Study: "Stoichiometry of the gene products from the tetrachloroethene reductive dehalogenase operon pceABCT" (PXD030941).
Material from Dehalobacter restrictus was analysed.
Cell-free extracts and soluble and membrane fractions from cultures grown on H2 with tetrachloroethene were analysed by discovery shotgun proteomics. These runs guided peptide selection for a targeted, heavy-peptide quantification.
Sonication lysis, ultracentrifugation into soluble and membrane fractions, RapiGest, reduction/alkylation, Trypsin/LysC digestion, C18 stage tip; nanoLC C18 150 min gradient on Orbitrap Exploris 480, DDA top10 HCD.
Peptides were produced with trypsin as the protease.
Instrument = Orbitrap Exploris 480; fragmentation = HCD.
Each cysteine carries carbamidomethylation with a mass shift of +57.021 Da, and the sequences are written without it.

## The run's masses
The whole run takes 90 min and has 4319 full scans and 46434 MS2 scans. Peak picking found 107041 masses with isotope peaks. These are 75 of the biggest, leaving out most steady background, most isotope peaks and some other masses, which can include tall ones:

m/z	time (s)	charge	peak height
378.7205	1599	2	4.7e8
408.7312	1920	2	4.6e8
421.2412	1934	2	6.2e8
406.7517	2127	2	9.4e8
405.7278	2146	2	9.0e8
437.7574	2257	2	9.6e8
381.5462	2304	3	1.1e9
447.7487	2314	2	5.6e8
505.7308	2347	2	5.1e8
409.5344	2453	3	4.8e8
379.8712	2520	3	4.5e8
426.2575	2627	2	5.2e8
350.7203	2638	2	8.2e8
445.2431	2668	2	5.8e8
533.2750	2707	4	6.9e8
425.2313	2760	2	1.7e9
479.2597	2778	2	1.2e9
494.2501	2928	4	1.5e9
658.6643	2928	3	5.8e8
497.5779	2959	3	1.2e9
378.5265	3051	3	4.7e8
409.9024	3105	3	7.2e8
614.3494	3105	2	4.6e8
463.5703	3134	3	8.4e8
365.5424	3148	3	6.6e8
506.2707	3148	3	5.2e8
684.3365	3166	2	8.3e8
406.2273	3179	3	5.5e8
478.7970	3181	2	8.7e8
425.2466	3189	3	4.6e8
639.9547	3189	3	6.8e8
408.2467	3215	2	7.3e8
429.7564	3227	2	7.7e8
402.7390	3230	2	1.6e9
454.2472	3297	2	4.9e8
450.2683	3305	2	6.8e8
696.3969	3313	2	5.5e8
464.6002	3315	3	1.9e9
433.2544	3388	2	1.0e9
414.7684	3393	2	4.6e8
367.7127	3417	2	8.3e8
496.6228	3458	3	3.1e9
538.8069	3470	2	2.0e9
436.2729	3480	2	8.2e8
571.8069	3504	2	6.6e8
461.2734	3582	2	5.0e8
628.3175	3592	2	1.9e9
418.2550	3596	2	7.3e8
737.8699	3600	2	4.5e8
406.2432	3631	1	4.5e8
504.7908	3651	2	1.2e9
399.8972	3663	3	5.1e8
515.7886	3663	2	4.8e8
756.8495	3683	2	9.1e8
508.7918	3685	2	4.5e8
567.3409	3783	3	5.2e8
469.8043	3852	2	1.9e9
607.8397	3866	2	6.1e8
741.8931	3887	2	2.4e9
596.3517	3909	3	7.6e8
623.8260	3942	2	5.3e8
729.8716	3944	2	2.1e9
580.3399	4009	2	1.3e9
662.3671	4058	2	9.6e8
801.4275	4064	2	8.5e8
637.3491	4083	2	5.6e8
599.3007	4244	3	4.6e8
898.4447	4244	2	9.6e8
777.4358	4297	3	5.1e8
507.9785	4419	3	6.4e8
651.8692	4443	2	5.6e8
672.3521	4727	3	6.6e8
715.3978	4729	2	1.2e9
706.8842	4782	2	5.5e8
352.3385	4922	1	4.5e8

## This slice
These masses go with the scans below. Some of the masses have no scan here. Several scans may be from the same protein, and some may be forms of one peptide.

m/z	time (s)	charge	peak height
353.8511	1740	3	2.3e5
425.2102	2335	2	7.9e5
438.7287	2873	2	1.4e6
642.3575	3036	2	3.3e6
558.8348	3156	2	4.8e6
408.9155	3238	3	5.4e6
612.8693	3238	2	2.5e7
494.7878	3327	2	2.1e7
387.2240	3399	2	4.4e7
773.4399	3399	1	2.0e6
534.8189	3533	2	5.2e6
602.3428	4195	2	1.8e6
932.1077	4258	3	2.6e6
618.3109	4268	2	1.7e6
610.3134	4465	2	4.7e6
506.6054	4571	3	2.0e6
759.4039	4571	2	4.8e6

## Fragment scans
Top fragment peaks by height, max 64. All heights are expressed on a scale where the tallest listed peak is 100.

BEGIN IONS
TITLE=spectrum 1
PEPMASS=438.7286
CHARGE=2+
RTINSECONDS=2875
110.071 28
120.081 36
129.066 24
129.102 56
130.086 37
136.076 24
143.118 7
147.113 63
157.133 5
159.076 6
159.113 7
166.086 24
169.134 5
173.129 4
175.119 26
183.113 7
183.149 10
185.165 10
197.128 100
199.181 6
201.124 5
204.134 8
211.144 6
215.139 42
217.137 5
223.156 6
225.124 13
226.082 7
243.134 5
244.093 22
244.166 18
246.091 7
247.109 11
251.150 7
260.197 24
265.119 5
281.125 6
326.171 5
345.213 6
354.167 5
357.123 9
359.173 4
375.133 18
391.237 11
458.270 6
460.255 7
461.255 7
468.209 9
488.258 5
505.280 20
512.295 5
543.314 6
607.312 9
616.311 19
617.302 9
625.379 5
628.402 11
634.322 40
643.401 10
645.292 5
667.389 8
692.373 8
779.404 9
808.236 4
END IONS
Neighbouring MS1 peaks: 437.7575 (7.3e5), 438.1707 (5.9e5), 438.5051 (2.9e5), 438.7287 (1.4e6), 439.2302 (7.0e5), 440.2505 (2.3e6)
Shortlist:
1. EIENMIK - very likely, 90%
Protein: Valine--tRNA ligase (valS, A0A857DKL6)
Explained peaks:
| m/z | ion |
|---|---|
| 147.11 | y(1) |
| 260.20 | y(2) |
| 391.24 | y(3) |
| 505.28 | y(4) |
| 634.32 | y(5) |
| 243.13 | b(2) |
| 129.10 | y(1)-18 |
| 130.09 | y(1)-17 |
| 488.26 | y(4)-17 |
| 616.31 | y(5)-18 |
| 617.30 | y(5)-17 |
| 225.12 | b(2)-18 |
| 354.17 | b(3)-18 |
| 468.21 | b(4)-18 |
| 215.14 | a(2) |
| 357.12 | int(ENM-18) |
| 359.17 | int(NMI) |
| 375.13 | int(ENM) |

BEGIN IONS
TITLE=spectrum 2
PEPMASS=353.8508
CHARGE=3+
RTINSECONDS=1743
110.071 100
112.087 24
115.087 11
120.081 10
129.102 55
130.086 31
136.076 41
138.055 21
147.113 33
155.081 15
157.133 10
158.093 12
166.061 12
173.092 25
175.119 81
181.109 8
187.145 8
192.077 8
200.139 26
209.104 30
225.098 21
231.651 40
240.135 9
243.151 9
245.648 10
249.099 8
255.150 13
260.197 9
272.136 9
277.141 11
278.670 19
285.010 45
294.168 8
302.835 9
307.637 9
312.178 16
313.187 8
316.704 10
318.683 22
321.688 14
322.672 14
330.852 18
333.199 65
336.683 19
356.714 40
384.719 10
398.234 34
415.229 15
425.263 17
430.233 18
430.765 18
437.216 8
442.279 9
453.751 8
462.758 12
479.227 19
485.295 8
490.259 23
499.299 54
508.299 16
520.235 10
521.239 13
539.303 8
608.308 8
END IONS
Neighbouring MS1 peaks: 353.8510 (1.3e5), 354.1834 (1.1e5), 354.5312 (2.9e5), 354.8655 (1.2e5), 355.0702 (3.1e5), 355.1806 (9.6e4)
Shortlist:
1. AEM[Oxidation]GVAPGRR - likely, 75%
2. other - long shot, 25%
Protein: Valine--tRNA ligase (valS, A0A857DKL6), if the peptide is right
Explained peaks:
| m/z | ion |
|---|---|
| 175.12 | y(1) |
| 485.30 | y(4) |
| 243.15 | y(4)^2+ |
| 278.67 | y(5)^2+ |
| 356.71 | y(7)^2+ |
| 430.23 | y(8)^2+ |
| 158.09 | y(1)-17 |
| 539.30 | y(5)-17 |
| 398.23 | y(8)-64^2+ |
| 608.31 | b(7)-64 |
| 173.09 | a(2) |
| 112.09 | imm(R-17) |

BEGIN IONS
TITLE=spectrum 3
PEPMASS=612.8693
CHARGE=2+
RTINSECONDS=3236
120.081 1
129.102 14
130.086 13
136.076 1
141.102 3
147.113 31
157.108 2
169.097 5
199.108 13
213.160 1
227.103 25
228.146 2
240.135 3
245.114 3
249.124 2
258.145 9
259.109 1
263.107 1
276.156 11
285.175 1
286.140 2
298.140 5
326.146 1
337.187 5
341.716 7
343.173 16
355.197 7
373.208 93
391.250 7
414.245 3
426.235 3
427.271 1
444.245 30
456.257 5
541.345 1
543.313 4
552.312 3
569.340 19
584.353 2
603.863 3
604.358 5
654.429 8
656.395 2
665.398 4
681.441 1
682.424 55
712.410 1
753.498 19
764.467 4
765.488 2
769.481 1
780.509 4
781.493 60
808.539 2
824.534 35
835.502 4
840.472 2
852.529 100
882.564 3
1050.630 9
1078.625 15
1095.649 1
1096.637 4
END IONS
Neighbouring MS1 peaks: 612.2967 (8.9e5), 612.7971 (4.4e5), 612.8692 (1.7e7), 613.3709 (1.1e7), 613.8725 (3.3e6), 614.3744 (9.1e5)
Shortlist:
1. RADILLVAPEK - near certain, 99%
Protein: Valine--tRNA ligase (valS, A0A857DKL6)
Explained peaks:
| m/z | ion |
|---|---|
| 147.11 | y(1) |
| 276.16 | y(2) |
| 373.21 | y(3) |
| 444.25 | y(4) |
| 543.31 | y(5) |
| 656.40 | y(6) |
| 769.48 | y(7) |
| 882.56 | y(8) |
| 228.15 | b(2) |
| 343.17 | b(3) |
| 456.26 | b(4) |
| 569.34 | b(5) |
| 285.18 | b(5)^2+ |
| 682.42 | b(6) |
| 341.72 | b(6)^2+ |
| 781.49 | b(7) |
| 391.25 | b(7)^2+ |
| 852.53 | b(8) |
| 1078.63 | b(10) |
| 129.10 | y(1)-18 |
| 130.09 | y(1)-17 |
| 258.15 | y(2)-18 |
| 355.20 | y(3)-18 |
| 426.24 | y(4)-18 |
| 326.15 | b(3)-17 |
| 552.31 | b(5)-17 |
| 665.40 | b(6)-17 |
| 764.47 | b(7)-17 |
| 835.50 | b(8)-17 |
| 541.35 | a(5) |
| 654.43 | a(6) |
| 753.50 | a(7) |
| 824.53 | a(8) |
| 1050.63 | a(10) |
| 603.86 | prec-18^2+ |
| 604.36 | prec-17^2+ |
| 141.10 | int(AP-28) |
| 169.10 | int(AP) |
| 199.11 | int(PE-28) |
| 213.16 | int(LV) |
| 227.10 | int(PE) |
| 298.14 | int(APE) |

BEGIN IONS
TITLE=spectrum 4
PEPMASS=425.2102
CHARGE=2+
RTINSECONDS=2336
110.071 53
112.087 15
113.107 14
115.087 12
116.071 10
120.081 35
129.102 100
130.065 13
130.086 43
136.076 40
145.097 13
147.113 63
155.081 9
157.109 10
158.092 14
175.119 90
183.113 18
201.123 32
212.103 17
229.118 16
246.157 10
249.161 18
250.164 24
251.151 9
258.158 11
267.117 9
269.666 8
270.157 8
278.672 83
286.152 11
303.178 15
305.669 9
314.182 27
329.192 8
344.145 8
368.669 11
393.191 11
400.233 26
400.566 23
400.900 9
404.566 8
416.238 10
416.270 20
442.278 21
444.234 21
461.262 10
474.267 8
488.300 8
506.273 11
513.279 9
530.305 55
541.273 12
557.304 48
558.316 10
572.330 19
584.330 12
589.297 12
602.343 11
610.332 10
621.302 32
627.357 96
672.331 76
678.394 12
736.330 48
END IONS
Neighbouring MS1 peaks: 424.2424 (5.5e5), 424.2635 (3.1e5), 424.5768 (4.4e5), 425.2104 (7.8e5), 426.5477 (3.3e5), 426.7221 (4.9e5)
Shortlist:
1. LDDIM[Oxidation]AR - near certain, 99%
Protein: Valine--tRNA ligase (valS, A0A857DKL6)
Explained peaks:
| m/z | ion |
|---|---|
| 175.12 | y(1) |
| 246.16 | y(2) |
| 393.19 | y(3) |
| 506.27 | y(4) |
| 621.30 | y(5) |
| 736.33 | y(6) |
| 368.67 | y(6)^2+ |
| 229.12 | b(2) |
| 344.15 | b(3) |
| 157.11 | y(1)-18 |
| 158.09 | y(1)-17 |
| 329.19 | y(3)-64 |
| 442.28 | y(4)-64 |
| 557.30 | y(5)-64 |
| 672.33 | y(6)-64 |
| 201.12 | a(2) |
| 112.09 | imm(R-17) |

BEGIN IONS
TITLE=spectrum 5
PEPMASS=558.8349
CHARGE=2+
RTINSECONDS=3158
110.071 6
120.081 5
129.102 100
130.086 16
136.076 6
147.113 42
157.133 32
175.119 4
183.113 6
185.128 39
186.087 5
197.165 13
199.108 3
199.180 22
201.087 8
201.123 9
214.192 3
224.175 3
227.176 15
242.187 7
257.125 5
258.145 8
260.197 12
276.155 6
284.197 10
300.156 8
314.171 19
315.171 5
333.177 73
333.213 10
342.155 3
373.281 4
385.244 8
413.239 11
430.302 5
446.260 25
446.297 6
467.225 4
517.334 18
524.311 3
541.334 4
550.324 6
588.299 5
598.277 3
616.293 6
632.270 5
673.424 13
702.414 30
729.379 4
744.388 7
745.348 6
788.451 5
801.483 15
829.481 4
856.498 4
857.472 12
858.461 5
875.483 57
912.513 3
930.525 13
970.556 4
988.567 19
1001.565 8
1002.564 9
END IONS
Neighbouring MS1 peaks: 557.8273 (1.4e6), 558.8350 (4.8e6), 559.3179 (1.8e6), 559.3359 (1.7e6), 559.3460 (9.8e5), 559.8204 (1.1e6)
Shortlist:
1. KISDGVSGLLK - near certain, 99%
Protein: Asp23/Gls24 family envelope stress response protein (GQ588_05495, A0A857DNH8)
Explained peaks:
| m/z | ion |
|---|---|
| 147.11 | y(1) |
| 260.20 | y(2) |
| 373.28 | y(3) |
| 430.30 | y(4) |
| 517.33 | y(5) |
| 673.42 | y(7) |
| 788.45 | y(8) |
| 875.48 | y(9) |
| 988.57 | y(10) |
| 242.19 | b(2) |
| 744.39 | b(8) |
| 857.47 | b(9) |
| 970.56 | b(10) |
| 129.10 | y(1)-18 |
| 130.09 | y(1)-17 |
| 858.46 | y(9)-17 |
| 224.18 | b(2)-18 |
| 214.19 | a(2) |
| 829.48 | a(9) |
| 550.32 | prec-17^2+ |
| 258.15 | int(SGL) |
| 284.20 | int(GLL) |
Probable co-eluting peptide: LAEVGQALSVK (2+), giving b(2) 185.13, b(3) 314.17, y(3) 333.21, b(4) 413.24, y(4) 446.30, y(7) 702.41, y(8) 801.48, y(9) 930.53, y(10) 1001.57

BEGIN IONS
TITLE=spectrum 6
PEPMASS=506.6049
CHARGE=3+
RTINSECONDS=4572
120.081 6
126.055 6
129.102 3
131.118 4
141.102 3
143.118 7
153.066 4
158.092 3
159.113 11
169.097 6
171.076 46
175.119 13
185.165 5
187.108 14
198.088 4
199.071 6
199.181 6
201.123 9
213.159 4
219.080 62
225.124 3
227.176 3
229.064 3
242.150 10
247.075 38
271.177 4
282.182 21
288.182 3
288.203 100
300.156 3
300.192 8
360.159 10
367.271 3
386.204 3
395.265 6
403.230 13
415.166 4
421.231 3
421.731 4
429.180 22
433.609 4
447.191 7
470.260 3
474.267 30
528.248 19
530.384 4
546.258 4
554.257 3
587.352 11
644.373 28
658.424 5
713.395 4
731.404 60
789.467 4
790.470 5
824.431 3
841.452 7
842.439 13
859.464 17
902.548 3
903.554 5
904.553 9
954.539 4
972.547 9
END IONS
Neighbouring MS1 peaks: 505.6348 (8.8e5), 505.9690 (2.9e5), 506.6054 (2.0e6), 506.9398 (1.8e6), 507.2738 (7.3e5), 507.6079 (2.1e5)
Shortlist:
1. DMLSVLQSGLADIR - near certain, 99%
Protein: Valine--tRNA ligase (valS, A0A857DKL6)
Explained peaks:
| m/z | ion |
|---|---|
| 175.12 | y(1) |
| 288.20 | y(2) |
| 403.23 | y(3) |
| 474.27 | y(4) |
| 587.35 | y(5) |
| 644.37 | y(6) |
| 731.40 | y(7) |
| 859.46 | y(8) |
| 972.55 | y(9) |
| 247.08 | b(2) |
| 360.16 | b(3) |
| 447.19 | b(4) |
| 546.26 | b(5) |
| 158.09 | y(1)-17 |
| 271.18 | y(2)-17 |
| 386.20 | y(3)-17 |
| 713.40 | y(7)-18 |
| 841.45 | y(8)-18 |
| 842.44 | y(8)-17 |
| 421.23 | y(8)-18^2+ |
| 954.54 | y(9)-18 |
| 229.06 | b(2)-18 |
| 429.18 | b(4)-18 |
| 528.25 | b(5)-18 |
| 219.08 | a(2) |
| 159.11 | int(SV-28) |
| 169.10 | int(SV-18) |
| 185.17 | int(VL-28) |
| 187.11 | int(SV) |
| 201.12 | int(LS) |
| 213.16 | int(VL) |
| 242.15 | int(LQ) |
| 282.18 | int(LSV-18) |
| 300.16 | int(LAD) |
| 300.19 | int(LSV) |

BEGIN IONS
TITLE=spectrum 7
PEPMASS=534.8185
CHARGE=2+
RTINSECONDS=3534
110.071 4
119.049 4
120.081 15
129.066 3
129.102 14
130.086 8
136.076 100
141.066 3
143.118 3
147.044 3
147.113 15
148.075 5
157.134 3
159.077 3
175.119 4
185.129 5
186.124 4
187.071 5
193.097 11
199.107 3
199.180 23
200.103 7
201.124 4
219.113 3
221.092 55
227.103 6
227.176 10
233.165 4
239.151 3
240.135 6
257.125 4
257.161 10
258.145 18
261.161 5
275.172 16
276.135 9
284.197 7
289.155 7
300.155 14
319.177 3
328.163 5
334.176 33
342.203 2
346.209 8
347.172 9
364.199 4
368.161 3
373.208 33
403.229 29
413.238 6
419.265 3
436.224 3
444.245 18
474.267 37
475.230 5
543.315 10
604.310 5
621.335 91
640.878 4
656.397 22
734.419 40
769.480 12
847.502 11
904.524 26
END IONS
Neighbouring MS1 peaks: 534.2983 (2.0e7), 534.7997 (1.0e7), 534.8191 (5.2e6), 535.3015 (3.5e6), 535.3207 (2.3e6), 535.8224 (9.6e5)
Relative to scan 3, this peptide measures about 156.10 Da lighter. Recurring here: scan 3's y(1), y(3), y(4), y(5), y(6) and y(7). Shifted by that mass: that scan's b(3) to 187.07 (b(2) here), b(4) to 300.16 (b(3) here), b(5) to 413.24 (b(4) here).
Shortlist:
1. ADILLVAPEK - near certain, 99%
Protein: Valine--tRNA ligase (valS, A0A857DKL6)
Explained peaks:
| m/z | ion |
|---|---|
| 147.11 | y(1) |
| 373.21 | y(3) |
| 444.25 | y(4) |
| 543.32 | y(5) |
| 656.40 | y(6) |
| 769.48 | y(7) |
| 187.07 | b(2) |
| 300.16 | b(3) |
| 413.24 | b(4) |
| 129.10 | y(1)-18 |
| 130.09 | y(1)-17 |
| 258.15 | y(2)-18 |
| 159.08 | a(2) |
| 284.20 | int(LVA) |
| 342.20 | int(DIL) |
Probable co-eluting peptide: YGLIFAGAQK (2+), giving b(2) 221.09, y(2) 275.17, b(3) 334.18, y(3) 346.21, y(4) 403.23, y(5) 474.27, y(6) 621.34, y(7) 734.42, y(8) 847.50, y(9) 904.52

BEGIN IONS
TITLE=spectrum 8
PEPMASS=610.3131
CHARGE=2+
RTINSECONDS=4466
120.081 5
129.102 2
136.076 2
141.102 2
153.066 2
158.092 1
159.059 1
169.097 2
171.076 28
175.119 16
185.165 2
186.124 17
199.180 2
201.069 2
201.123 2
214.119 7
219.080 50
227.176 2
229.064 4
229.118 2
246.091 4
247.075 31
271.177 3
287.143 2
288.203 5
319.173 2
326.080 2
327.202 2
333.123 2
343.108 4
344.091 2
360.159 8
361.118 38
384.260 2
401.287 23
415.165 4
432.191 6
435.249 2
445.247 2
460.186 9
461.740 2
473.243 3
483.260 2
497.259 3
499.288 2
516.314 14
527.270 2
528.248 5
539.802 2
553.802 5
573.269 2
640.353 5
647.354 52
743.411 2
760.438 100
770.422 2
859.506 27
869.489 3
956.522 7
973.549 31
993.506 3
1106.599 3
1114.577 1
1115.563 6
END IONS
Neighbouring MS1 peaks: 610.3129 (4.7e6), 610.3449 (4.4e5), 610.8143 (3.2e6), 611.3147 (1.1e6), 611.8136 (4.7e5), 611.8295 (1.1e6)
Shortlist:
1. DMNVLMDIIR - near certain, 99%
Protein: Valine--tRNA ligase (valS, A0A857DKL6)
Explained peaks:
| m/z | ion |
|---|---|
| 175.12 | y(1) |
| 288.20 | y(2) |
| 401.29 | y(3) |
| 516.31 | y(4) |
| 647.35 | y(5) |
| 760.44 | y(6) |
| 859.51 | y(7) |
| 973.55 | y(8) |
| 247.08 | b(2) |
| 361.12 | b(3) |
| 460.19 | b(4) |
| 573.27 | b(5) |
| 158.09 | y(1)-17 |
| 271.18 | y(2)-17 |
| 384.26 | y(3)-17 |
| 499.29 | y(4)-17 |
| 743.41 | y(6)-17 |
| 956.52 | y(8)-17 |
| 229.06 | b(2)-18 |
| 343.11 | b(3)-18 |
| 344.09 | b(3)-17 |
| 219.08 | a(2) |
| 333.12 | a(3) |
| 432.19 | a(4) |
| 186.12 | int(NV-28) |
| 199.18 | int(II-28) |
| 201.12 | int(DI-28) |
| 214.12 | int(NV) |
| 227.18 | int(II) |
| 229.12 | int(DI) |
| 246.09 | int(MN) |
| 327.20 | int(NVL) |
| 360.16 | int(LMD) |
| 473.24 | int(LMDI) |

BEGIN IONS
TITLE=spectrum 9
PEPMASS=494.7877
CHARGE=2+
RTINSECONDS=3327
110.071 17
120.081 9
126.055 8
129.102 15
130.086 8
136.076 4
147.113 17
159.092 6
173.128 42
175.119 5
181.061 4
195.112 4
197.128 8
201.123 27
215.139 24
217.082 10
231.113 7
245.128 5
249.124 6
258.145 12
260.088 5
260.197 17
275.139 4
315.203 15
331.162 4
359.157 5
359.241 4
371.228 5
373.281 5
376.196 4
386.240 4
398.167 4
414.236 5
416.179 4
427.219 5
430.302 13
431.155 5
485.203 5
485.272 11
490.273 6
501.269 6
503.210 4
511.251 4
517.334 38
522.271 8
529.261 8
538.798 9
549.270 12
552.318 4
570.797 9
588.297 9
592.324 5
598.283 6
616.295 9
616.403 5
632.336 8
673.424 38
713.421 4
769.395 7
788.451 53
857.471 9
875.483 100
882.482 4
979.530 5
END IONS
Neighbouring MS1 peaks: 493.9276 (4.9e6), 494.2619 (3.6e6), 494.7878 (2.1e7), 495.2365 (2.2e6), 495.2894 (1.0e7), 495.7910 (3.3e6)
Against scan 5, the neutral mass is about 128.09 Da lighter. Recurring here: that scan's y(1), y(2), y(3), y(4), y(5), y(7), y(8) and y(9). Moved by the same mass: scan 5's b(8) to 616.30 (b(7) here).
Shortlist:
1. ISDGVSGLLK - near certain, 99%
Protein: Asp23/Gls24 family envelope stress response protein (GQ588_05495, A0A857DNH8)
Explained peaks:
| m/z | ion |
|---|---|
| 147.11 | y(1) |
| 260.20 | y(2) |
| 373.28 | y(3) |
| 430.30 | y(4) |
| 517.33 | y(5) |
| 616.40 | y(6) |
| 673.42 | y(7) |
| 788.45 | y(8) |
| 875.48 | y(9) |
| 201.12 | b(2) |
| 616.30 | b(7) |
| 129.10 | y(1)-18 |
| 130.09 | y(1)-17 |
| 857.47 | y(9)-18 |
| 598.28 | b(7)-18 |
| 173.13 | a(2) |
| 588.30 | a(7) |
| 258.15 | int(SGL) |
| 260.09 | int(SDG) |
| 359.16 | int(SDGV) |
| 371.23 | int(SGLL) |

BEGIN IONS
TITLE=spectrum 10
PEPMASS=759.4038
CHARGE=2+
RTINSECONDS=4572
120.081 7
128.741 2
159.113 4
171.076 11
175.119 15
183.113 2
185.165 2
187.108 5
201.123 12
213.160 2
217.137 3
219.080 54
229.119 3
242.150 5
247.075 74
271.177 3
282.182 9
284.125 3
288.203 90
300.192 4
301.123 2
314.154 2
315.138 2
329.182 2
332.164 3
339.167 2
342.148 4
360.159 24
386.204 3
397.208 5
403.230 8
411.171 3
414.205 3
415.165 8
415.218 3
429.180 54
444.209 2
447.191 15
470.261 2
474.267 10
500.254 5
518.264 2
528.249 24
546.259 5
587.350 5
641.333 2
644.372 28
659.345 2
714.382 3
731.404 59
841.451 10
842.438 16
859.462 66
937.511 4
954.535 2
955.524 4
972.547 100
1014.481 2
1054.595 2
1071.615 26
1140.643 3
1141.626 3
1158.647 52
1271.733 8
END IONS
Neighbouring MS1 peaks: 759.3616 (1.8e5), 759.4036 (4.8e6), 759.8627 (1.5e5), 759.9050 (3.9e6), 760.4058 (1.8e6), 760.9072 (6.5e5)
The same neutral mass as scan 6, at another charge and at about the same time. Shared peaks include scan 6's y(2), y(3), y(4), y(5), y(6), y(7), y(8) and y(9).
Shortlist:
1. DMLSVLQSGLADIR - near certain, 99%
Protein: Valine--tRNA ligase (valS, A0A857DKL6)
Explained peaks:
| m/z | ion |
|---|---|
| 175.12 | y(1) |
| 288.20 | y(2) |
| 403.23 | y(3) |
| 474.27 | y(4) |
| 587.35 | y(5) |
| 644.37 | y(6) |
| 731.40 | y(7) |
| 859.46 | y(8) |
| 972.55 | y(9) |
| 1071.62 | y(10) |
| 1158.65 | y(11) |
| 1271.73 | y(12) |
| 247.08 | b(2) |
| 360.16 | b(3) |
| 447.19 | b(4) |
| 546.26 | b(5) |
| 659.35 | b(6) |
| 271.18 | y(2)-17 |
| 386.20 | y(3)-17 |
| 714.38 | y(7)-17 |
| 841.45 | y(8)-18 |
| 842.44 | y(8)-17 |
| 954.54 | y(9)-18 |
| 955.52 | y(9)-17 |
| 1054.60 | y(10)-17 |
| 1140.64 | y(11)-18 |
| 1141.63 | y(11)-17 |
| 342.15 | b(3)-18 |
| 429.18 | b(4)-18 |
| 528.25 | b(5)-18 |
| 641.33 | b(6)-18 |
| 219.08 | a(2) |
| 332.16 | a(3) |
| 518.26 | a(5) |
| 159.11 | int(SV-28) |
| 183.11 | int(LS-18) |
| 185.17 | int(VL-28) |
| 187.11 | int(SV) |
| 201.12 | int(LS) |
| 213.16 | int(VL) |
| 229.12 | int(DI) |
| 242.15 | int(LQ) |
| 282.18 | int(LSV-18) |
| 300.19 | int(LSV) |
| 329.18 | int(LQS) |

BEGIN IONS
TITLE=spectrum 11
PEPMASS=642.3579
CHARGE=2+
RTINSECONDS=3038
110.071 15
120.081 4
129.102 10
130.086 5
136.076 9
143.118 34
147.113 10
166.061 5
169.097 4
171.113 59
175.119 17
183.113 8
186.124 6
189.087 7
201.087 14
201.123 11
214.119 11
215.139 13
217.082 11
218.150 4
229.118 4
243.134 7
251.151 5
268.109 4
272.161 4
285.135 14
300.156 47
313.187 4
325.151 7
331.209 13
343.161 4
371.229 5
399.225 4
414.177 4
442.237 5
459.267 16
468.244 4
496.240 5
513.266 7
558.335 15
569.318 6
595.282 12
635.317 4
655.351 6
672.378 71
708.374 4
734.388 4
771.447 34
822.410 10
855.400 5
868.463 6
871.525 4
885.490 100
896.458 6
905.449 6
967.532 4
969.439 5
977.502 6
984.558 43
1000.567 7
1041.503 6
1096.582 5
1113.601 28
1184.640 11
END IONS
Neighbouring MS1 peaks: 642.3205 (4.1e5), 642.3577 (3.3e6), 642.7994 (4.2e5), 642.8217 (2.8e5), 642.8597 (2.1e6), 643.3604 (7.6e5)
Shortlist:
1. VAEVNVNVQGVR - near certain, 99%
Protein: Asp23/Gls24 family envelope stress response protein (GQ588_05495, A0A857DNH8)
Explained peaks:
| m/z | ion |
|---|---|
| 175.12 | y(1) |
| 331.21 | y(3) |
| 459.27 | y(4) |
| 558.34 | y(5) |
| 672.38 | y(6) |
| 771.45 | y(7) |
| 885.49 | y(8) |
| 984.56 | y(9) |
| 1113.60 | y(10) |
| 1184.64 | y(11) |
| 171.11 | b(2) |
| 300.16 | b(3) |
| 399.23 | b(4) |
| 513.27 | b(5) |
| 442.24 | y(4)-17 |
| 655.35 | y(6)-17 |
| 868.46 | y(8)-17 |
| 967.53 | y(9)-17 |
| 1096.58 | y(10)-17 |
| 496.24 | b(5)-17 |
| 708.37 | b(7)-18 |
| 143.12 | a(2) |
| 272.16 | a(3) |
| 371.23 | a(4) |
| 186.12 | int(VN-28) |
| 201.09 | int(AE) |
| 201.12 | int(EV-28) |
| 214.12 | int(VN) |
| 229.12 | int(EV) |
| 313.19 | int(VNV) |
| 325.15 | int(EVN-18) |
| 343.16 | int(EVN) |

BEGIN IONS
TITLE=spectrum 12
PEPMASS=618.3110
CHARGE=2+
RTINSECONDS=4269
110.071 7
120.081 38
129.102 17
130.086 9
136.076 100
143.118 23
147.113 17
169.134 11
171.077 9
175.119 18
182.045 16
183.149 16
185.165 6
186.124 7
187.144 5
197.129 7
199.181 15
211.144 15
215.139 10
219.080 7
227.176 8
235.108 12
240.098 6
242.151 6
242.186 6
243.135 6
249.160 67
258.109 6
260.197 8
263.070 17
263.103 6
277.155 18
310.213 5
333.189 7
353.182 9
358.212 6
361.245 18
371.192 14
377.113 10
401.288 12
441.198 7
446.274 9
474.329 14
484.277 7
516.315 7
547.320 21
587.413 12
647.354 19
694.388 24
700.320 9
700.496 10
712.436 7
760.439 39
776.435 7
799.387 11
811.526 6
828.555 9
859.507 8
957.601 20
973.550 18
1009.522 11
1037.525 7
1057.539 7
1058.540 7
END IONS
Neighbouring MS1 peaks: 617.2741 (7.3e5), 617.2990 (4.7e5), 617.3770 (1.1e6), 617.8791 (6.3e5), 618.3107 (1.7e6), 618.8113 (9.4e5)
Against scan 8, the neutral mass is about 16.00 Da heavier. Recurring here: that scan's y(1), y(3), y(4), y(5), y(6), y(7) and y(8). Moved by the same mass: scan 8's b(2) to 263.07, b(3) to 377.11.
Shortlist:
1. DM[Oxidation]NVLMDIIR - near certain, 99%
Protein: Valine--tRNA ligase (valS, A0A857DKL6)
Explained peaks:
| m/z | ion |
|---|---|
| 175.12 | y(1) |
| 401.29 | y(3) |
| 516.32 | y(4) |
| 647.35 | y(5) |
| 760.44 | y(6) |
| 859.51 | y(7) |
| 973.55 | y(8) |
| 263.07 | b(2) |
| 377.11 | b(3) |
Probable co-eluting peptide: YLEQLLITLK (2+), giving y(1) 147.11, y(2) 260.20, b(2) 277.16, y(3) 361.25, y(4) 474.33, y(5) 587.41, y(6) 700.50, y(7) 828.56, y(8) 957.60

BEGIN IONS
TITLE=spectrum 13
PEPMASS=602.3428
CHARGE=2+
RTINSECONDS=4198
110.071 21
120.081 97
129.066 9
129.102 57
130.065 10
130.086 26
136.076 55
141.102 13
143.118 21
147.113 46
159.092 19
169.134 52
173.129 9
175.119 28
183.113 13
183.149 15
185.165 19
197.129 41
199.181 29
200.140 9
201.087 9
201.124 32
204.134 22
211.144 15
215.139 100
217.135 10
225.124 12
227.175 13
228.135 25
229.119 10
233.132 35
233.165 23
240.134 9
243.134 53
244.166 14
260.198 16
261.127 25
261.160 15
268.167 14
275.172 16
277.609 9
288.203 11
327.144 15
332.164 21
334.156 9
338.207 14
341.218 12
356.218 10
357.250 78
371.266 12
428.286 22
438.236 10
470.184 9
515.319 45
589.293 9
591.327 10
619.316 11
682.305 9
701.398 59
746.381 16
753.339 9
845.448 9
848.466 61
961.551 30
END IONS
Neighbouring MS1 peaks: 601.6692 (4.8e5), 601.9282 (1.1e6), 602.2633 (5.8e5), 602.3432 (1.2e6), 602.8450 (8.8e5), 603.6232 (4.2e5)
Shortlist:
1. EIIFWSAPLK - near certain, 99%
Protein: DUF1697 domain-containing protein (GQ588_01950, A0A857DFT9)
Explained peaks:
| m/z | ion |
|---|---|
| 147.11 | y(1) |
| 260.20 | y(2) |
| 357.25 | y(3) |
| 428.29 | y(4) |
| 515.32 | y(5) |
| 701.40 | y(6) |
| 848.47 | y(7) |
| 961.55 | y(8) |
| 243.13 | b(2) |
| 356.22 | b(3) |
| 129.10 | y(1)-18 |
| 130.09 | y(1)-17 |
| 225.12 | b(2)-18 |
| 338.21 | b(3)-18 |
| 215.14 | a(2) |
| 183.15 | int(PL-28) |
| 199.18 | int(II-28) |
| 211.14 | int(PL) |
| 227.18 | int(II) |
| 233.17 | int(IF-28) |
| 261.16 | int(IF) |
| 334.16 | int(FW) |
| 120.08 | imm(F) |
| 159.09 | imm(W) |

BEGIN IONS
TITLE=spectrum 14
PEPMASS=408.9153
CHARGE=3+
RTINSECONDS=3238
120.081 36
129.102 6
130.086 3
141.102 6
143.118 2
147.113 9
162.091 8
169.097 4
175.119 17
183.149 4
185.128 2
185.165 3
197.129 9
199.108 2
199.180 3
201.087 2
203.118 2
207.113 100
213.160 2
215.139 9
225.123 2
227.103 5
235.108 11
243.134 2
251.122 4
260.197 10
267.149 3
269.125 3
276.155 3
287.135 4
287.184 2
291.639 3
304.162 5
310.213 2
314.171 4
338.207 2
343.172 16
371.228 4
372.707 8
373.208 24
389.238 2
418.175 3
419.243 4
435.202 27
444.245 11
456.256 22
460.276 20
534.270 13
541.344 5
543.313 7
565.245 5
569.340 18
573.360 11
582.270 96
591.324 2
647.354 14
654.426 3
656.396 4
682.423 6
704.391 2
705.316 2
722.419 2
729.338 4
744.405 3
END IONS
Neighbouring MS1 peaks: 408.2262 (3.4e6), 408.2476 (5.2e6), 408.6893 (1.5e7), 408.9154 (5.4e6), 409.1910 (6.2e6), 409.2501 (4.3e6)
The same neutral mass as scan 3, in a different charge state and at about the same time. The peaks in common include that scan's b(5), b(6), y(1), y(2), y(3), y(4), y(5) and y(6).
Shortlist:
1. RADILLVAPEK - near certain, 99%
Protein: Valine--tRNA ligase (valS, A0A857DKL6)
Explained peaks:
| m/z | ion |
|---|---|
| 147.11 | y(1) |
| 276.16 | y(2) |
| 373.21 | y(3) |
| 444.25 | y(4) |
| 543.31 | y(5) |
| 656.40 | y(6) |
| 343.17 | b(3) |
| 456.26 | b(4) |
| 569.34 | b(5) |
| 682.42 | b(6) |
| 129.10 | y(1)-18 |
| 130.09 | y(1)-17 |
| 541.34 | a(5) |
| 654.43 | a(6) |

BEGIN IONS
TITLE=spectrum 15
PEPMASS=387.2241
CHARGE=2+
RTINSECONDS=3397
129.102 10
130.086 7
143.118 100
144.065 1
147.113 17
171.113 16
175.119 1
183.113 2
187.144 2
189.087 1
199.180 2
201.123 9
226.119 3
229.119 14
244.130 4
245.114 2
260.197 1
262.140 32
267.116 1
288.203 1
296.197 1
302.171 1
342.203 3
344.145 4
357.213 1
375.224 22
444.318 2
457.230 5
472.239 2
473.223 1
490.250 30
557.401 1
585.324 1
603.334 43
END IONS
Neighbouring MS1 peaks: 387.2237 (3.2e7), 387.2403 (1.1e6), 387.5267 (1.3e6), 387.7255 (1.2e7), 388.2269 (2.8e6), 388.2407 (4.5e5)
Shortlist:
1. GLLDLDK - very likely, 95%
Protein: Valine--tRNA ligase (valS, A0A857DKL6)
Explained peaks:
| m/z | ion |
|---|---|
| 147.11 | y(1) |
| 262.14 | y(2) |
| 375.22 | y(3) |
| 490.25 | y(4) |
| 603.33 | y(5) |
| 302.17 | y(5)^2+ |
| 171.11 | b(2) |
| 129.10 | y(1)-18 |
| 130.09 | y(1)-17 |
| 244.13 | y(2)-18 |
| 245.11 | y(2)-17 |
| 357.21 | y(3)-18 |
| 472.24 | y(4)-18 |
| 473.22 | y(4)-17 |
| 585.32 | y(5)-18 |
| 143.12 | a(2) |
| 201.12 | int(LD-28) |
| 229.12 | int(LD) |
| 342.20 | int(LLD) |
| 344.15 | int(DLD) |
| 457.23 | int(LDLD) |

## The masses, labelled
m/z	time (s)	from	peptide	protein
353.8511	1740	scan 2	AEM[Oxidation]GVAPGRR (uncertain)	valS, if the peptide is right
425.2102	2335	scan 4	LDDIM[Oxidation]AR	valS
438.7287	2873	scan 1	EIENMIK	valS
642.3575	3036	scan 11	VAEVNVNVQGVR	Asp23/Gls24 family envelope stress response protein (A0A857DNH8)
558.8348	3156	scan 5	KISDGVSGLLK	Asp23/Gls24 family envelope stress response protein (A0A857DNH8)
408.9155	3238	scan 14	RADILLVAPEK	valS
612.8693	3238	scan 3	RADILLVAPEK	valS
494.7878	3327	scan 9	ISDGVSGLLK	Asp23/Gls24 family envelope stress response protein (A0A857DNH8)
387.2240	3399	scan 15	GLLDLDK	valS
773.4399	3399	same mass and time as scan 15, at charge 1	GLLDLDK	valS
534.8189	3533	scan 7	ADILLVAPEK	valS
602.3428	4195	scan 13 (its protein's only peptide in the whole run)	EIIFWSAPLK	DUF1697 domain-containing protein (A0A857DFT9) (rests on one peptide)
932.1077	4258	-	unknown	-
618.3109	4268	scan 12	DM[Oxidation]NVLMDIIR	valS
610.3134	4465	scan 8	DMNVLMDIIR	valS
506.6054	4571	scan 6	DMLSVLQSGLADIR	valS
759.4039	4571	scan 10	DMLSVLQSGLADIR	valS

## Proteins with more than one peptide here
- Scans 1, 3, 4, 6, 7, 8, 10, 12, 14 and 15: 7 peptides of Valine--tRNA ligase (valS, A0A857DKL6). These scans cover residues 733-742, 758-782, 819-825, 833-839 and 869-875 of its 891 residues. Scan 2 may belong here too.
- Scans 5, 9 and 11: 3 peptides of Asp23/Gls24 family envelope stress response protein (GQ588_05495, A0A857DNH8). These scans cover residues 40-50 and 104-115 of its 118 residues.